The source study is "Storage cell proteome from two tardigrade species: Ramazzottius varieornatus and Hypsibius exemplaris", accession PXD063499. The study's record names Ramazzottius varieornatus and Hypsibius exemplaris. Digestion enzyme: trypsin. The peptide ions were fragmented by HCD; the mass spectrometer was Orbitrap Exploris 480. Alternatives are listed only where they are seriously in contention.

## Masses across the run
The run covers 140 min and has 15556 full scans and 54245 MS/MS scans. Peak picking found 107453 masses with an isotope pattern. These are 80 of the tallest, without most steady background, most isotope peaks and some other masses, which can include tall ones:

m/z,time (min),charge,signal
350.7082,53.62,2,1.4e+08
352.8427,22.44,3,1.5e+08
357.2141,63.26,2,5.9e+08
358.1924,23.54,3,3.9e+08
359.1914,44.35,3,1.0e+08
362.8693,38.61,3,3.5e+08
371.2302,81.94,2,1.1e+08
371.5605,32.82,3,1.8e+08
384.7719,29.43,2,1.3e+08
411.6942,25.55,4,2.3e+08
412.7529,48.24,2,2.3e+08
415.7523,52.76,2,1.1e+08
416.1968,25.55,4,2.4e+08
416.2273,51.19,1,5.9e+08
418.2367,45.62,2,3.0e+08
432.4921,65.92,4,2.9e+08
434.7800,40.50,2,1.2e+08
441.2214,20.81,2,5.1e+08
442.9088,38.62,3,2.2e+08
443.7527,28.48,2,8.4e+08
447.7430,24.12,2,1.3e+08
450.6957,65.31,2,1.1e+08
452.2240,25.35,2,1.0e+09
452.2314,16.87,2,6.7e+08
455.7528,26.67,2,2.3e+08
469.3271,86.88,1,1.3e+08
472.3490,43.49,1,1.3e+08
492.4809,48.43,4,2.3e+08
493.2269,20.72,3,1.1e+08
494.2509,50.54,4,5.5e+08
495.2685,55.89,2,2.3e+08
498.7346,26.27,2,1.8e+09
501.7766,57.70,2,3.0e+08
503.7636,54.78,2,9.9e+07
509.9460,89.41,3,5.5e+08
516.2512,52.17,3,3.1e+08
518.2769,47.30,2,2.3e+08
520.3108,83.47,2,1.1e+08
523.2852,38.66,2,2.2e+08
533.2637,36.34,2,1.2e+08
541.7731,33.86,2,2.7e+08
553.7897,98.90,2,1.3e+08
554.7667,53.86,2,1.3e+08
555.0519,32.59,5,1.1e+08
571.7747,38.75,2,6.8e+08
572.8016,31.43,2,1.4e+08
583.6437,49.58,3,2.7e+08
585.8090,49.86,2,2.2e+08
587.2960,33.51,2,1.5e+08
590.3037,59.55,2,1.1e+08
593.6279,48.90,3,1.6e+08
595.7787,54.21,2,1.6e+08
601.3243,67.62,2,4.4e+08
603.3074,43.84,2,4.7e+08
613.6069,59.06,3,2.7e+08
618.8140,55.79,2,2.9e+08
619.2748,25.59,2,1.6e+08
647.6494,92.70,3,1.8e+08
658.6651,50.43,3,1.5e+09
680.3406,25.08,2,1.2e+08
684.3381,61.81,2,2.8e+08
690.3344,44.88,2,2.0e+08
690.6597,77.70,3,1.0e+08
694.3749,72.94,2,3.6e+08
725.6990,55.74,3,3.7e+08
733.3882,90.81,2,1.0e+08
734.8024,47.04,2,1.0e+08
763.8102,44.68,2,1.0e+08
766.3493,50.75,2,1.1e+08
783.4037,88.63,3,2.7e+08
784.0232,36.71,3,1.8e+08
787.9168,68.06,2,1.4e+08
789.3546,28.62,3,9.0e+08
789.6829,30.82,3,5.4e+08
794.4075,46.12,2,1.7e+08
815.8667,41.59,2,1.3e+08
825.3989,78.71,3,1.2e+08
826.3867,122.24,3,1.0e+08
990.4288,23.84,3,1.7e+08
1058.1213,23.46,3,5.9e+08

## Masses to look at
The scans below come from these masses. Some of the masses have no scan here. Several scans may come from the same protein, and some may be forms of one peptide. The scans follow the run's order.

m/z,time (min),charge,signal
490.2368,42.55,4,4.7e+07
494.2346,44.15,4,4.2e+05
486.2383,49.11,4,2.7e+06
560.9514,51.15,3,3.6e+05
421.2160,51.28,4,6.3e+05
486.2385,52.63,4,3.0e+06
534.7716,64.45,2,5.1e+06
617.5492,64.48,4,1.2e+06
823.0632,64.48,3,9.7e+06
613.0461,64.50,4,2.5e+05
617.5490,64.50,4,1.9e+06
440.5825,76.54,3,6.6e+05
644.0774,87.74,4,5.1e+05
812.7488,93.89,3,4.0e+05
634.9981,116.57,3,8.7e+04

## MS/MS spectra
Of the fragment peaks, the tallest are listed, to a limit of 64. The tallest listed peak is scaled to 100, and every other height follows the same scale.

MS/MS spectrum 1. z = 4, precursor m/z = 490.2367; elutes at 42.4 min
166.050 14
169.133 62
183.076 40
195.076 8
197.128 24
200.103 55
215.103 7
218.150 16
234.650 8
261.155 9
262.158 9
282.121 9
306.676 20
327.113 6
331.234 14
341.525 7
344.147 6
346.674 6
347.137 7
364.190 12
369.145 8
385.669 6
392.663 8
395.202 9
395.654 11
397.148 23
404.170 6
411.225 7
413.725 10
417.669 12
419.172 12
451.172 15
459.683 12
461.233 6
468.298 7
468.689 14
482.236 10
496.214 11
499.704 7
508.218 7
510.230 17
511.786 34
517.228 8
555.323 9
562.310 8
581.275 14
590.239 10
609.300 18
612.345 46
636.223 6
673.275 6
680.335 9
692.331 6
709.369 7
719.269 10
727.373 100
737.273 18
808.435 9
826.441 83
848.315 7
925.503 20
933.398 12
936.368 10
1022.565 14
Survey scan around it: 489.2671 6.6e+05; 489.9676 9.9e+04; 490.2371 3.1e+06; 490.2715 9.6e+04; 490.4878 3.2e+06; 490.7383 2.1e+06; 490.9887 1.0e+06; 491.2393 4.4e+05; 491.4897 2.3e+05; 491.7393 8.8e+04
Call: AQM(+15.99)GM(+15.99)HFTPVVDGSHIAK
Confidence: very high, 99%
Lower-ranked matches: none found
Ions assigned: 169.133 int PV-CO; 183.076 b2-NH3; 197.128 int PV; 200.103 b2; 215.103 int VD; 218.150 y2; 234.650 y4(2+); 282.121 int GSH; 306.676 y6(2+); 331.234 y3; 341.525 y10(3+); 347.137 b3; 364.190 y7(2+); 395.202 int GSHI; 397.148 int DGSH; 411.225 int PVVD; 413.725 y8(2+); 459.683 b8-H2O(2+); 468.298 y4; 468.689 b8(2+); 511.786 y10(2+); 555.323 y5; 562.310 y11(2+); 612.345 y6; 709.369 y7-H2O; 727.373 y7; 808.435 y8-H2O; 826.441 y8; 925.503 y9; 936.368 b8; 1022.565 y10

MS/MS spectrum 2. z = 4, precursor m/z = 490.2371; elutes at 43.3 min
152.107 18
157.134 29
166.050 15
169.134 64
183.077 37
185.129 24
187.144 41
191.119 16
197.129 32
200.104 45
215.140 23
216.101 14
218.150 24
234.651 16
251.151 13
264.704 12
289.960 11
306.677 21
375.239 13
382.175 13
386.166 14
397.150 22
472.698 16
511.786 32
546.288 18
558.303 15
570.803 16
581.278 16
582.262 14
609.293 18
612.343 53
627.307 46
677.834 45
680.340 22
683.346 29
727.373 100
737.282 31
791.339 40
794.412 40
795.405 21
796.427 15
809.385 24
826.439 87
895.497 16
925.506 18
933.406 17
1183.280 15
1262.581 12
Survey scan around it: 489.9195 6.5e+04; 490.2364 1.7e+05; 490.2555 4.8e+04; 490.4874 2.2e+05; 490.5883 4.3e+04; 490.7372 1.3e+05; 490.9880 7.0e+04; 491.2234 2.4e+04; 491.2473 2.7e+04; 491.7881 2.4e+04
Same precursor as scan 1. The peaks in common include that scan's y2, y4(2+), y6, y6(2+), y7, y8, y9 and y10(2+).
Call: AQM(+15.99)GM(+15.99)HFTPVVDGSHIAK
Confidence: high, 90%
Lower-ranked matches: none found
Ions assigned: 183.077 b2-NH3; 200.104 b2; 218.150 y2; 234.651 y4(2+); 306.677 y6(2+); 511.786 y10(2+); 612.343 y6; 727.373 y7; 826.439 y8; 925.506 y9
Likely also present: LTNEDVLHGENVK, 3+, precursor 489.92. Ions: 215.140 b2; 546.288 y5; 683.346 y6; 796.427 y7; 895.497 y8

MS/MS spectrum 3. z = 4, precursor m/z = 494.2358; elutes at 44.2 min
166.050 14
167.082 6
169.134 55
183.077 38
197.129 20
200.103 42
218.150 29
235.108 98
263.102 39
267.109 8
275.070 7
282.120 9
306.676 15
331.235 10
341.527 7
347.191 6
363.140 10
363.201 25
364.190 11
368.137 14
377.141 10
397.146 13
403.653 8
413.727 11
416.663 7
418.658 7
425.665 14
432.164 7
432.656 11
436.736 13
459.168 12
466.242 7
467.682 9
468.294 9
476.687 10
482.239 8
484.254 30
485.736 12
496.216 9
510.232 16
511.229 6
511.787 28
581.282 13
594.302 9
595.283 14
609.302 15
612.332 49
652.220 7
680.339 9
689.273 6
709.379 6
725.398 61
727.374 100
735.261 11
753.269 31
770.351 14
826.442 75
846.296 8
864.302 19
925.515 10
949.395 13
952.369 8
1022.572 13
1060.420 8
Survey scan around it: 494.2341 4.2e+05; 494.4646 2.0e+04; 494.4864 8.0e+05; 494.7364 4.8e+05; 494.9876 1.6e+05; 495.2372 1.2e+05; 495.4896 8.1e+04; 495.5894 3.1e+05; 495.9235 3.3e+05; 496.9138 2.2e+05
Compared with scan 2, this peptide measures about 15.99 Da heavier. The peaks in common include scan 2's b2, y2, y6(2+), y7, y8, y9 and y10(2+).
Call: AQM(+31.99)GM(+15.99)HFTPVVDGSHIAK
Confidence: moderate, 80%
Lower-ranked matches: something unlisted (very low, 20%)
Ions assigned: 183.077 b2-NH3; 200.103 b2; 218.150 y2; 282.120 int GSH; 306.676 y6(2+); 331.235 y3; 341.527 y10(3+); 364.190 y7(2+); 397.146 int DGSH; 413.727 y8(2+); 467.682 b8-H2O(2+); 468.294 y4; 476.687 b8(2+); 511.787 y10(2+); 727.374 y7; 826.442 y8; 925.515 y9; 952.369 b8; 1022.572 y10

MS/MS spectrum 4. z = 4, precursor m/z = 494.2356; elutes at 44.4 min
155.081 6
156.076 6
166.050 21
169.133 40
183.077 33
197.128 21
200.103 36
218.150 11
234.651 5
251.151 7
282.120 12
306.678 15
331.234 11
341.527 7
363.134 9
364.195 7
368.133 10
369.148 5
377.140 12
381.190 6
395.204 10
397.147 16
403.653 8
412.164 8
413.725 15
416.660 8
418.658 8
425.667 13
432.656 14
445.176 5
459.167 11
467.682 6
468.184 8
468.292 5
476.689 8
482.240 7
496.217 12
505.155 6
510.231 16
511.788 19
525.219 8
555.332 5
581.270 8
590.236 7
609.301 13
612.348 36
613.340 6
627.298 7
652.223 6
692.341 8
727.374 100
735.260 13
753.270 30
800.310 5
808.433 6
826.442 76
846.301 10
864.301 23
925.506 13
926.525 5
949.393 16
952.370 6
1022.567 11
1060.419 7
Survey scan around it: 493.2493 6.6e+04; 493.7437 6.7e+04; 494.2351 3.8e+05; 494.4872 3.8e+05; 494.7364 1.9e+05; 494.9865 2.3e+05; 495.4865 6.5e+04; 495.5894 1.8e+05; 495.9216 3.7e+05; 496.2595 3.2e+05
Compared with scan 2, the neutral mass is about 15.99 Da heavier. Recurring here: that scan's y2, y4(2+), y6, y6(2+), y7, y8, y9 and y10(2+).
Call: AQM(+31.99)GM(+15.99)HFTPVVDGSHIAK
Confidence: high, 85%
Lower-ranked matches: something unlisted (very low, 15%)
Ions assigned: 169.133 int PV-CO; 183.077 b2-NH3; 197.128 int PV; 200.103 b2; 218.150 y2; 234.651 y4(2+); 251.151 int HI; 282.120 int GSH; 306.678 y6(2+); 331.234 y3; 341.527 y10(3+); 363.134 b3; 364.195 y7(2+); 395.204 int GSHI; 397.147 int DGSH; 413.725 y8(2+); 467.682 b8-H2O(2+); 468.292 y4; 476.689 b8(2+); 505.155 int M(+31.99)GM(+15.99)H; 511.788 y10(2+); 525.219 b9(2+); 555.332 y5; 612.348 y6; 727.374 y7; 808.433 y8-H2O; 826.442 y8; 925.506 y9; 952.370 b8; 1022.567 y10

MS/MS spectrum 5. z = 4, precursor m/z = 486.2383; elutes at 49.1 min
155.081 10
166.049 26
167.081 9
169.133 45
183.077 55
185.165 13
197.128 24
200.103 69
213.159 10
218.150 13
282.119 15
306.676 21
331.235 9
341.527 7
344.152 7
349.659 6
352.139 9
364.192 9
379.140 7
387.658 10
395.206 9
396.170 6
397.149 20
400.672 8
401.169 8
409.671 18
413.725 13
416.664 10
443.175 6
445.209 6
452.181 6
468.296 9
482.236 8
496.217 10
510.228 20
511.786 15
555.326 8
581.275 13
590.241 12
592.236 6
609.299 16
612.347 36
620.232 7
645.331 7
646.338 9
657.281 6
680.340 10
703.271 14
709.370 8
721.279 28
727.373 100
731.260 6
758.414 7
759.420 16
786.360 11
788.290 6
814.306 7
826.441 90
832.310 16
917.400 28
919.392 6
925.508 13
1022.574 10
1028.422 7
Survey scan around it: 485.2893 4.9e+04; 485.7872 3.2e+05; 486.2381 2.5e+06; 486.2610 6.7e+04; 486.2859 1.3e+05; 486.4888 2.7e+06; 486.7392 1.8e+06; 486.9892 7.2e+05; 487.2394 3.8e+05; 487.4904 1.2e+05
Relative to scan 1, this peptide measures about 15.99 Da lighter. Shared peaks include scan 1's y7, y7(2+), y8, y8(2+), y9, y10, y10(2+) and y10(3+).
Call: AQMGM(+15.99)HFTPVVDGSHIAK
Confidence: moderate, 70%
Lower-ranked matches: AQM(+15.99)GMHFTPVVDGSHIAK (very low, 30%)
Too few site-determining ions to place the modification firmly.
Ions assigned, taking the likeliest candidate: 169.133 int PV-CO; 183.077 b2-NH3; 197.128 int PV; 200.103 b2; 218.150 y2; 282.119 int GSH; 306.676 y6(2+); 331.235 y3; 341.527 y10(3+); 364.192 y7(2+); 395.206 int GSHI; 397.149 int DGSH; 401.169 b7-H2O(2+); 413.725 y8(2+); 452.181 b8-NH3(2+); 468.296 y4; 511.786 y10(2+); 555.326 y5; 612.347 y6; 657.281 b12-NH3(2+); 709.370 y7-H2O; 727.373 y7; 826.441 y8; 925.508 y9; 1022.574 y10

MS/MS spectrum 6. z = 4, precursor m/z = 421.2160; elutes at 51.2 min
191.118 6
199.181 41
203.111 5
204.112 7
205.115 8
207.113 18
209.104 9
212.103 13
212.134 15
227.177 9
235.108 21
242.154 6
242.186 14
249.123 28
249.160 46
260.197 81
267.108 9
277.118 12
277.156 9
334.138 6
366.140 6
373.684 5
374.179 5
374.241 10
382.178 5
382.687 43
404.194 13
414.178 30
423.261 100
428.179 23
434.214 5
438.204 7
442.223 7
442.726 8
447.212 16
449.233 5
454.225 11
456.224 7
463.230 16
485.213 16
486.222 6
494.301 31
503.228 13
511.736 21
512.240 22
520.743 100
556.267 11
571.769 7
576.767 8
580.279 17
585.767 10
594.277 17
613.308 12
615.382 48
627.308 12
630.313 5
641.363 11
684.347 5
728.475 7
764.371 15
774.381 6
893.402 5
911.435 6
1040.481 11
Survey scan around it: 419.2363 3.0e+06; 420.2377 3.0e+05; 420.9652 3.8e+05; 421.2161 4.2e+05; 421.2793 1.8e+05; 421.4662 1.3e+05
Call: FEHAKPNTDFAYLK via the M+1 peak
Confidence: very high, 99%
Lower-ranked matches: none found
Ions assigned: 207.113 int AY-CO; 209.104 int HA; 212.103 int PN; 212.134 y3(2+); 235.108 int AY; 242.186 y2-H2O; 249.123 a2; 249.160 int YL-CO; 260.197 y2; 267.108 int EH; 277.118 b2; 277.156 int YL; 334.138 int DFA; 382.178 int FAY; 404.194 b7-NH3(2+); 414.178 b3; 423.261 y3; 428.179 int PNTD; 454.225 b8-H2O(2+); 463.230 b8(2+); 485.213 b4; 494.301 y4; 511.736 b9-H2O(2+); 512.240 b9-H2O(2+)+i; 520.743 b9(2+); 585.767 b10-NH3(2+); 594.277 b10(2+); 613.308 b5; 641.363 y5; 1040.481 b9

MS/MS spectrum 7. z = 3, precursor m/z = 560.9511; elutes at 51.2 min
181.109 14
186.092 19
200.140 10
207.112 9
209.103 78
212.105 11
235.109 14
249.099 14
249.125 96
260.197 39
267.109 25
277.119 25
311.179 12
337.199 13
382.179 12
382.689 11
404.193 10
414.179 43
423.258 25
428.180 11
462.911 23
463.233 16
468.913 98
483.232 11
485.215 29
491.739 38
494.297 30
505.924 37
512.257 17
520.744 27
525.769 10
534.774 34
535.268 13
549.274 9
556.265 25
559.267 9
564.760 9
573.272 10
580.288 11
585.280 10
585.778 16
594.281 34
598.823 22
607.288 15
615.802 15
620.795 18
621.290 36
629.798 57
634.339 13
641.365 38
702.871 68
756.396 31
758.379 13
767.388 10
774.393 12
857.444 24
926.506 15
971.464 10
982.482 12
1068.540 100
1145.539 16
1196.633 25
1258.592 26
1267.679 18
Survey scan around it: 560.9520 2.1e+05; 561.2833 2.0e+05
Call: FEHAKPNTDFAYLK
Confidence: very high, 99%
Lower-ranked matches: none found
Ions assigned: 181.109 int HA-CO; 200.140 int AK; 207.112 int AY-CO; 209.103 int HA; 212.105 int PN; 235.109 int AY; 249.099 int EH-H2O; 249.125 a2; 260.197 y2; 267.109 int EH; 277.119 b2; 337.199 int HAK; 382.179 int FAY; 404.193 b7-NH3(2+); 414.179 b3; 423.258 y3; 428.180 int PNTD; 463.233 b8(2+); 468.913 y12(3+); 485.215 b4; 494.297 y4; 520.744 b9(2+); 525.769 y9-H2O(2+); 534.774 y9(2+); 585.280 b10-H2O(2+); 594.281 b10(2+); 598.823 y10(2+); 620.795 b11-H2O(2+); 621.290 b11-NH3(2+); 629.798 b11(2+); 634.339 y11(2+); 641.365 y5; 702.871 y12(2+); 756.396 y6; 758.379 y13-H2O(2+); 767.388 y13(2+); 857.444 y7; 1068.540 y9; 1196.633 y10; 1258.592 b11; 1267.679 y11

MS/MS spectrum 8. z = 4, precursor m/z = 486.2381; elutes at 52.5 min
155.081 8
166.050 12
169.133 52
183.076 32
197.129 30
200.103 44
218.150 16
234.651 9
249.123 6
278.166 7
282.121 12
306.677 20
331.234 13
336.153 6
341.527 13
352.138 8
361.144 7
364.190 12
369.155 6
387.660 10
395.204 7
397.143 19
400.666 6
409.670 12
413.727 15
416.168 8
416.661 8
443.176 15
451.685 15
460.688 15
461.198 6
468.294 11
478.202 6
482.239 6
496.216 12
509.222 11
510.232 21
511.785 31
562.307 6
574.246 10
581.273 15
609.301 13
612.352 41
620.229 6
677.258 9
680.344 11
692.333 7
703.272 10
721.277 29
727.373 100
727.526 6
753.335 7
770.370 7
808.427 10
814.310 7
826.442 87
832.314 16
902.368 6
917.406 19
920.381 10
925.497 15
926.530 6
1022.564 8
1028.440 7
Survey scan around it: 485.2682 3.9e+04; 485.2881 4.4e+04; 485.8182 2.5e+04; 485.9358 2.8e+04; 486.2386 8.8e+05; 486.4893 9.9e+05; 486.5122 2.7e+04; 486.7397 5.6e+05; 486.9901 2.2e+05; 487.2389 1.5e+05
Against scan 1, this peptide measures about 15.99 Da lighter. Shared peaks include scan 1's y7, y7(2+), y8, y8(2+), y10, y10(2+), y10(3+) and y11(2+). Shifted by that mass, divided by the ion's charge: scan 1's b8 to 920.381, b8(2+) to 460.688.
Call: AQMGM(+15.99)HFTPVVDGSHIAK
Confidence: moderate, 65%
Lower-ranked matches: AQM(+15.99)GMHFTPVVDGSHIAK (very low, 30%)
Too few site-determining ions to place the modification firmly.
Ions assigned, taking the likeliest candidate: 169.133 int PV-CO; 183.076 b2-NH3; 197.129 int PV; 200.103 b2; 218.150 y2; 234.651 y4(2+); 249.123 int FT; 278.166 y5(2+); 282.121 int GSH; 306.677 y6(2+); 331.234 y3; 341.527 y10(3+); 364.190 y7(2+); 395.204 int GSHI; 413.727 y8(2+); 451.685 b8-H2O(2+); 460.688 b8(2+); 468.294 y4; 509.222 b9(2+); 511.785 y10(2+); 562.307 y11(2+); 612.352 y6; 727.373 y7; 808.427 y8-H2O; 826.442 y8; 902.368 b8-H2O; 920.381 b8; 1022.564 y10

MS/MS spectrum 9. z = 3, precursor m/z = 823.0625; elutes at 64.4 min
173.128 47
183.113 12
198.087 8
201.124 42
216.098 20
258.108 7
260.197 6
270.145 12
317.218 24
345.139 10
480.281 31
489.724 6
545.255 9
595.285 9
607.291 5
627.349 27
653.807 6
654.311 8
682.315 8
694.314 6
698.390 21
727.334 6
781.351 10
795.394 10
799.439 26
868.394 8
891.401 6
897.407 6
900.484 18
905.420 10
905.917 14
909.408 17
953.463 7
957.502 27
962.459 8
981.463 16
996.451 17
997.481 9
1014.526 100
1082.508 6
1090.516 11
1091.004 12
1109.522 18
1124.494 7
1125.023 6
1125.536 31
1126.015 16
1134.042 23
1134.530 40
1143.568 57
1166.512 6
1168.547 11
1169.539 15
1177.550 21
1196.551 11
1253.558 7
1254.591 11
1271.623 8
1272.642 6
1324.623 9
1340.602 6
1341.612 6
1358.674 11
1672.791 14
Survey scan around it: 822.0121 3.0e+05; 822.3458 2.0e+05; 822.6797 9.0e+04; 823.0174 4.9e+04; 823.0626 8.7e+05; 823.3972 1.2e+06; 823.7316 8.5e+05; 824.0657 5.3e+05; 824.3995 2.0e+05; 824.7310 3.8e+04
Call: LSSGAELHGEQSQEGGTTAFYGIK
Confidence: very high, 99%
Lower-ranked matches: none found
Ions assigned: 173.128 a2; 183.113 b2-H2O; 198.087 int QS-H2O; 201.124 b2; 216.098 int QS; 258.108 int EQ; 260.197 y2; 270.145 b3-H2O; 317.218 y3; 345.139 int EQS; 480.281 y4; 545.255 b6; 627.349 y5; 653.807 b13-H2O(2+); 654.311 b13-H2O(2+)+i; 698.390 y6; 727.334 b14(2+); 795.394 b8; 799.439 y7; 900.484 y8; 905.420 y17(2+); 905.917 y17(2+)+i; 953.463 y18-NH3(2+); 957.502 y9; 981.463 b10; 1014.526 y10; 1090.516 y21(2+); 1109.522 b11; 1125.023 y22-H2O(2+); 1134.042 y22(2+); 1143.568 y11; 1168.547 y23-H2O(2+); 1177.550 y23(2+); 1196.551 b12; 1254.591 y12-NH3; 1271.623 y12; 1324.623 b13; 1341.612 y13-NH3; 1358.674 y13; 1672.791 y16

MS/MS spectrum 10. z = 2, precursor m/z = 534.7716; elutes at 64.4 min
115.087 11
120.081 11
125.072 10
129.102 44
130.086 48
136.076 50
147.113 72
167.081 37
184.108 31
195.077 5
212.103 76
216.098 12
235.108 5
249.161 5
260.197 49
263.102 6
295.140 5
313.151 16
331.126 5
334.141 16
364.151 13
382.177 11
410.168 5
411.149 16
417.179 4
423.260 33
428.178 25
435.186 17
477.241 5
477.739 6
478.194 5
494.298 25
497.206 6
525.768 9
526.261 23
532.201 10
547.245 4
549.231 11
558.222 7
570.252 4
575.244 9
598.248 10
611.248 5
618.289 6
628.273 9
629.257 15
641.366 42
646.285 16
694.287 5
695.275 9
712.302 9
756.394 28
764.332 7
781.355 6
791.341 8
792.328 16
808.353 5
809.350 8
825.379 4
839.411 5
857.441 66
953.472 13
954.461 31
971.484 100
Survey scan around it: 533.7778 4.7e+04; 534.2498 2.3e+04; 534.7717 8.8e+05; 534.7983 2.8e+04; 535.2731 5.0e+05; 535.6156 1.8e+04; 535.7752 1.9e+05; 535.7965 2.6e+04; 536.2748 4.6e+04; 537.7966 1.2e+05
Relative to scan 7, the neutral mass is about 612.30 Da lighter. The peaks in common include scan 7's y2, y3, y4, y5, y6 and y7. Shifted by that mass: scan 7's b11 to 646.285 (b6 here).
Call: PNTDFAYLK
Confidence: very high, 99%
Lower-ranked matches: none found
Ions assigned: 120.081 F immonium; 129.102 y1-H2O; 130.086 y1-NH3; 136.076 Y immonium; 147.113 y1; 184.108 a2; 195.077 b2-NH3; 212.103 b2; 216.098 int NT; 235.108 int AY; 260.197 y2; 263.102 int DF; 295.140 b3-H2O; 313.151 b3; 331.126 int NTD; 334.141 int DFA; 364.151 int TDF; 382.177 int FAY; 410.168 b4-H2O; 411.149 b4-NH3; 423.260 y3; 428.178 b4; 435.186 int TDFA; 477.241 y8-H2O(2+); 478.194 int NTDF; 494.298 y4; 497.206 int DFAY; 525.768 precursor-H2O(2+); 526.261 precursor-NH3(2+); 558.222 b5-NH3; 575.244 b5; 618.289 a6; 628.273 b6-H2O; 629.257 b6-NH3; 641.366 y5; 646.285 b6; 756.394 y6; 781.355 a7; 791.341 b7-H2O; 792.328 b7-NH3; 809.350 b7; 857.441 y7; 953.472 y8-H2O; 954.461 y8-NH3; 971.484 y8

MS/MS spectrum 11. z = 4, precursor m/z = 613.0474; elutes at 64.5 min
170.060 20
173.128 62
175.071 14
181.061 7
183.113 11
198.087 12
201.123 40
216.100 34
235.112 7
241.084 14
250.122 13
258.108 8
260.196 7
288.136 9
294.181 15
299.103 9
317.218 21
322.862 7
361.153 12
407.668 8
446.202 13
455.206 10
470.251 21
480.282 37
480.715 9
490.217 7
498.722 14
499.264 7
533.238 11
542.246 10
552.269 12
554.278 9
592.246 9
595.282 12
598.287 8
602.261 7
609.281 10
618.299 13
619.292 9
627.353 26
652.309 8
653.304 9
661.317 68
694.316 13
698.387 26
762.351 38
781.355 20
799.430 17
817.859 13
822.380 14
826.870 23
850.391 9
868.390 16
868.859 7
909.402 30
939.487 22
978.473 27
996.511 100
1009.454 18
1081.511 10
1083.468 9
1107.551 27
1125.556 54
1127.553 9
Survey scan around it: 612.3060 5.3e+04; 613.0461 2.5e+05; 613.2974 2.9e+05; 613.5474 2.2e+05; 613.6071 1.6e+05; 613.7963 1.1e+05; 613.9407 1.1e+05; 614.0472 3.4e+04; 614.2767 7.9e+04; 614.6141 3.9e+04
Call: LSSGAELHGEQSQEGGT(-18.01)TAFYGIK
Confidence: very low, 35%
Lower-ranked matches: something unlisted (moderate, 65%)
Ions assigned: 173.128 a2; 175.071 int SS; 183.113 b2-H2O; 198.087 int GGT(-18.01); 201.123 b2; 258.108 int EQ; 260.196 y2; 317.218 y3; 470.251 y9(2+); 480.282 y4; 554.278 y11-H2O(2+); 627.353 y5; 698.387 y6; 799.430 y7; 939.487 y9; 996.511 y10; 1081.511 y21(2+); 1107.551 y11-H2O; 1125.556 y11

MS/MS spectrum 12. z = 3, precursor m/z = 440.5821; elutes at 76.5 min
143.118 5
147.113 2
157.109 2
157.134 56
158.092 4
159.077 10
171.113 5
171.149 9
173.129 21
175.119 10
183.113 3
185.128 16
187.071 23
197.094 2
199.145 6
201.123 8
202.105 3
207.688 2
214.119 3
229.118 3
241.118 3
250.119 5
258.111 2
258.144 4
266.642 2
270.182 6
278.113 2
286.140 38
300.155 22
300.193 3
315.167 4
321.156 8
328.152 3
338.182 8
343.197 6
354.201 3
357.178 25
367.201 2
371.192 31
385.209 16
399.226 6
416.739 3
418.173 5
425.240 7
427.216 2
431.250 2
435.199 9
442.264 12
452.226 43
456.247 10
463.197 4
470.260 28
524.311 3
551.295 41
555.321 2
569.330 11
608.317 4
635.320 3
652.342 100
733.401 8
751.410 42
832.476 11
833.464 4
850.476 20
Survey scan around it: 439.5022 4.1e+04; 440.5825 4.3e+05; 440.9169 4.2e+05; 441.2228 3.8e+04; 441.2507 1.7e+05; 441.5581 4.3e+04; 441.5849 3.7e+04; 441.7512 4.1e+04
Call: AIDAVVVTVNYR
Confidence: high, 95%
Lower-ranked matches: none found
Ions assigned: 143.118 int AV-CO; 157.109 y1-H2O; 157.134 a2; 158.092 y1-NH3; 159.077 int DA-CO; 171.113 int AV; 171.149 int VV-CO; 173.129 int VT-CO; 175.119 y1; 183.113 int VT-H2O; 185.128 b2; 187.071 int DA; 199.145 int VV; 201.123 int VT; 214.119 int VN; 229.118 int ID; 250.119 int NY-CO; 270.182 int AVV; 278.113 int NY; 286.140 int DAV; 300.155 b3; 300.193 int VVT; 315.167 int TVN; 321.156 y2-NH3; 338.182 y2; 343.197 a4; 367.201 y6-H2O(2+); 371.192 b4; 385.209 int DAVV; 399.226 int IDAV; 416.739 y7-H2O(2+); 435.199 y3-NH3; 442.264 a5; 452.226 y3; 470.260 b5; 551.295 y4; 569.330 b6; 635.320 y5-NH3; 652.342 y5; 733.401 y6-H2O; 751.410 y6; 850.476 y7

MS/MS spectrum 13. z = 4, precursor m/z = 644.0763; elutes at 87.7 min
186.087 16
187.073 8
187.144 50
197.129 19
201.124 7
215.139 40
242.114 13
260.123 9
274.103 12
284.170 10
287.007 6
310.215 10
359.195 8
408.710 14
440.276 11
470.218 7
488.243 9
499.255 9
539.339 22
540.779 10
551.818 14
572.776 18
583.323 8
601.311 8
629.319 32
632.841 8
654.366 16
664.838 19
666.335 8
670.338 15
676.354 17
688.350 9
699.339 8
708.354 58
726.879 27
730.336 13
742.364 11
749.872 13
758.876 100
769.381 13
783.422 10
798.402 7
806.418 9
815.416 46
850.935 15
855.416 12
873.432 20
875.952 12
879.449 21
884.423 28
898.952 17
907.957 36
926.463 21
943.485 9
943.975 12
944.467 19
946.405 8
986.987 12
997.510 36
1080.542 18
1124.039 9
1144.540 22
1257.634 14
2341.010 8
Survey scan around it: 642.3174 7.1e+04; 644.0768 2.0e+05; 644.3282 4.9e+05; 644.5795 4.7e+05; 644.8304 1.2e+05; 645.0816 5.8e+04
Call: ITISGESAGGALTSALM(+15.99)LDDDVRHK
Confidence: very high, 99%
Lower-ranked matches: none found
Ions assigned: 186.087 int AGG; 187.073 int GE; 187.144 a2; 197.129 b2-H2O; 201.124 int IS; 215.139 b2; 242.114 int TSA-H2O; 260.123 int TSA; 274.103 int SGE; 284.170 y2; 310.215 b3-H2O; 359.195 int TISG; 440.276 y3; 499.255 y8(2+); 539.339 y4; 540.779 y9-CH4SO(2+); 572.776 y9(2+); 601.311 b6; 629.319 y10(2+); 632.841 y11-CH4SO(2+); 654.366 y5; 664.838 y11(2+); 670.338 b7-H2O; 676.354 y12-CH4SO(2+); 688.350 b7; 699.339 y12-H2O(2+); 708.354 y12(2+); 726.879 y13-CH4SO(2+); 749.872 y13-H2O(2+); 758.876 y13(2+); 783.422 y14-CH4SO(2+); 798.402 b9-H2O; 806.418 y14-H2O(2+); 815.416 y14(2+); 850.935 y15(2+); 855.416 b10-H2O; 873.432 b10; 875.952 y17-CH4SO(2+); 879.449 y16(2+); 884.423 y7; 898.952 y17-H2O(2+); 907.957 y17(2+); 926.463 b11-H2O; 943.485 y18(2+); 944.467 b11; 986.987 y19(2+); 997.510 y8; 1080.542 y9-CH4SO; 1144.540 y9; 1257.634 y10

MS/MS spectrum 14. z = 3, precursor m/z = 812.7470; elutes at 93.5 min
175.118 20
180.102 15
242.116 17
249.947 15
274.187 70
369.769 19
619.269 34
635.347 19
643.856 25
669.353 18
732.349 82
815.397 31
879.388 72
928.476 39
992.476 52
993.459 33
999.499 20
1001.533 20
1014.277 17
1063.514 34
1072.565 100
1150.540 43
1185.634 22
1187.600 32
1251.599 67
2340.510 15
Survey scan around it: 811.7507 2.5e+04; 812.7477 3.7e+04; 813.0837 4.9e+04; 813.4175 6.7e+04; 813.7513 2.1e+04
Call: KITISGESAGGALTSALM(+15.99)LDDDVR
Confidence: high, 90%
Lower-ranked matches: none found
Ions assigned: 175.118 y1; 274.187 y2; 619.269 y5; 635.347 b14-NH3(2+); 643.856 b14(2+); 732.349 y6; 879.388 y7; 928.476 y8-CH4SO; 992.476 y8; 1001.533 b11; 1063.514 y9; 1072.565 b12; 1150.540 y10; 1185.634 b13; 1251.599 y11

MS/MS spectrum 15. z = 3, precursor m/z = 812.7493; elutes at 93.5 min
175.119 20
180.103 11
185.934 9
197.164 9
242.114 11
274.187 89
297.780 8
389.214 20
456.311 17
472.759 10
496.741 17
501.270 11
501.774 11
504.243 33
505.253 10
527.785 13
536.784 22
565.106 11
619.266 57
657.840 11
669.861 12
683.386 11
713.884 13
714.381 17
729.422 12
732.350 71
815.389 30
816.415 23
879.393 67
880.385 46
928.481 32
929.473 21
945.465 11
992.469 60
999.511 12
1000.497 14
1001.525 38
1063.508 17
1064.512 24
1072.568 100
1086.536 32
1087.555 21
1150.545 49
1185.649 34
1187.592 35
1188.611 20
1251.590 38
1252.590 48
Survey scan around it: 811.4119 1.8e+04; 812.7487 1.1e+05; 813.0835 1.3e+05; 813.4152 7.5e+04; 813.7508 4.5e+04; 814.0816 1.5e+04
Same precursor as scan 14 and at about the same time. Shared peaks include that scan's y2, y5, y6, y7, y8, y9, y10 and y11.
Call: KITISGESAGGALTSALM(+15.99)LDDDVR
Confidence: very high, 99%
Lower-ranked matches: none found
Ions assigned: 175.119 y1; 274.187 y2; 389.214 y3; 456.311 b4; 472.759 b10(2+); 496.741 y8(2+); 501.270 b11(2+); 501.774 b11(2+)+i; 504.243 y4; 527.785 b12-H2O(2+); 536.784 b12(2+); 619.266 y5; 713.884 b16-H2O(2+); 714.381 b16-NH3(2+); 729.422 b7; 732.350 y6; 815.389 y7-CH4SO; 879.393 y7; 992.469 y8; 999.511 y9-CH4SO; 1001.525 b11; 1063.508 y9; 1072.568 b12; 1086.536 y10-CH4SO; 1150.545 y10; 1185.649 b13; 1187.592 y11-CH4SO; 1251.590 y11; 1252.590 y11+i

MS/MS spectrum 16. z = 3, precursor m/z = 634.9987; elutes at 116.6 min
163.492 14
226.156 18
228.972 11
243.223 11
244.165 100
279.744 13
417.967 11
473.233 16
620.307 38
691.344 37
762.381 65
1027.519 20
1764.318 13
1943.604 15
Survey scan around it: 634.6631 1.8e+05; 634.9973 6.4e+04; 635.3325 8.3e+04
Call: VALNWTLDNIAAFGGDPK via the M+1 peak
Confidence: high, 90%
Lower-ranked matches: none found
Ions assigned: 226.156 y2-H2O; 244.165 y2; 473.233 y5; 620.307 y6; 691.344 y7; 762.381 y8; 1027.519 b9

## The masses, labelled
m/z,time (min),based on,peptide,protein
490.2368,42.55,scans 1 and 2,AQM(+15.99)GM(+15.99)HFTPVVDGSHIAK,Carboxylic ester hydrolase (A0A1D1UT99)
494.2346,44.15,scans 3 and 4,AQM(+31.99)GM(+15.99)HFTPVVDGSHIAK,Carboxylic ester hydrolase (A0A1D1UT99)
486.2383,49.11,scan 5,AQMGM(+15.99)HFTPVVDGSHIAK (site uncertain),Carboxylic ester hydrolase (A0A1D1UT99)
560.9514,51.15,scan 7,FEHAKPNTDFAYLK,Carboxylic ester hydrolase (A0A1D1UT99)
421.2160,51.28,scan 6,FEHAKPNTDFAYLK via the M+1 peak,Carboxylic ester hydrolase (A0A1D1UT99)
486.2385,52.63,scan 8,AQMGM(+15.99)HFTPVVDGSHIAK (site uncertain),Carboxylic ester hydrolase (A0A1D1UT99)
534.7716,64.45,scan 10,PNTDFAYLK,Carboxylic ester hydrolase (A0A1D1UT99)
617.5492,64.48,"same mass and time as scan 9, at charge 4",LSSGAELHGEQSQEGGTTAFYGIK,Carboxylic ester hydrolase (A0A1D1UT99)
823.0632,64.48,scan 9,LSSGAELHGEQSQEGGTTAFYGIK,Carboxylic ester hydrolase (A0A1D1UT99)
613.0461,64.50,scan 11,LSSGAELHGEQSQEGGT(-18.01)TAFYGIK (only a guess),"Carboxylic ester hydrolase (A0A1D1UT99), if the peptide is right"
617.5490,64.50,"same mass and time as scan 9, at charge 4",LSSGAELHGEQSQEGGTTAFYGIK,Carboxylic ester hydrolase (A0A1D1UT99)
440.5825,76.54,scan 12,AIDAVVVTVNYR,Carboxylic ester hydrolase (A0A1D1UT99)
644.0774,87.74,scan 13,ITISGESAGGALTSALM(+15.99)LDDDVRHK,Carboxylic ester hydrolase (A0A1D1UT99)
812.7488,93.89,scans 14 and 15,KITISGESAGGALTSALM(+15.99)LDDDVR,Carboxylic ester hydrolase (A0A1D1UT99)
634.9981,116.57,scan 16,VALNWTLDNIAAFGGDPK via the M+1 peak,Carboxylic ester hydrolase (A0A1D1UT99)

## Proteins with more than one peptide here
- Scans 1, 2, 4, 5, 6, 7, 8, 9, 10, 12, 13, 14, 15 and 16: 8 peptides of Carboxylic ester hydrolase (RvY_03940-1, A0A1D1UT99). These scans cover residues 31-54, 61-74, 151-162, 187-230 and 298-315 of its 547 residues. Scans 3 and 11 may belong here too.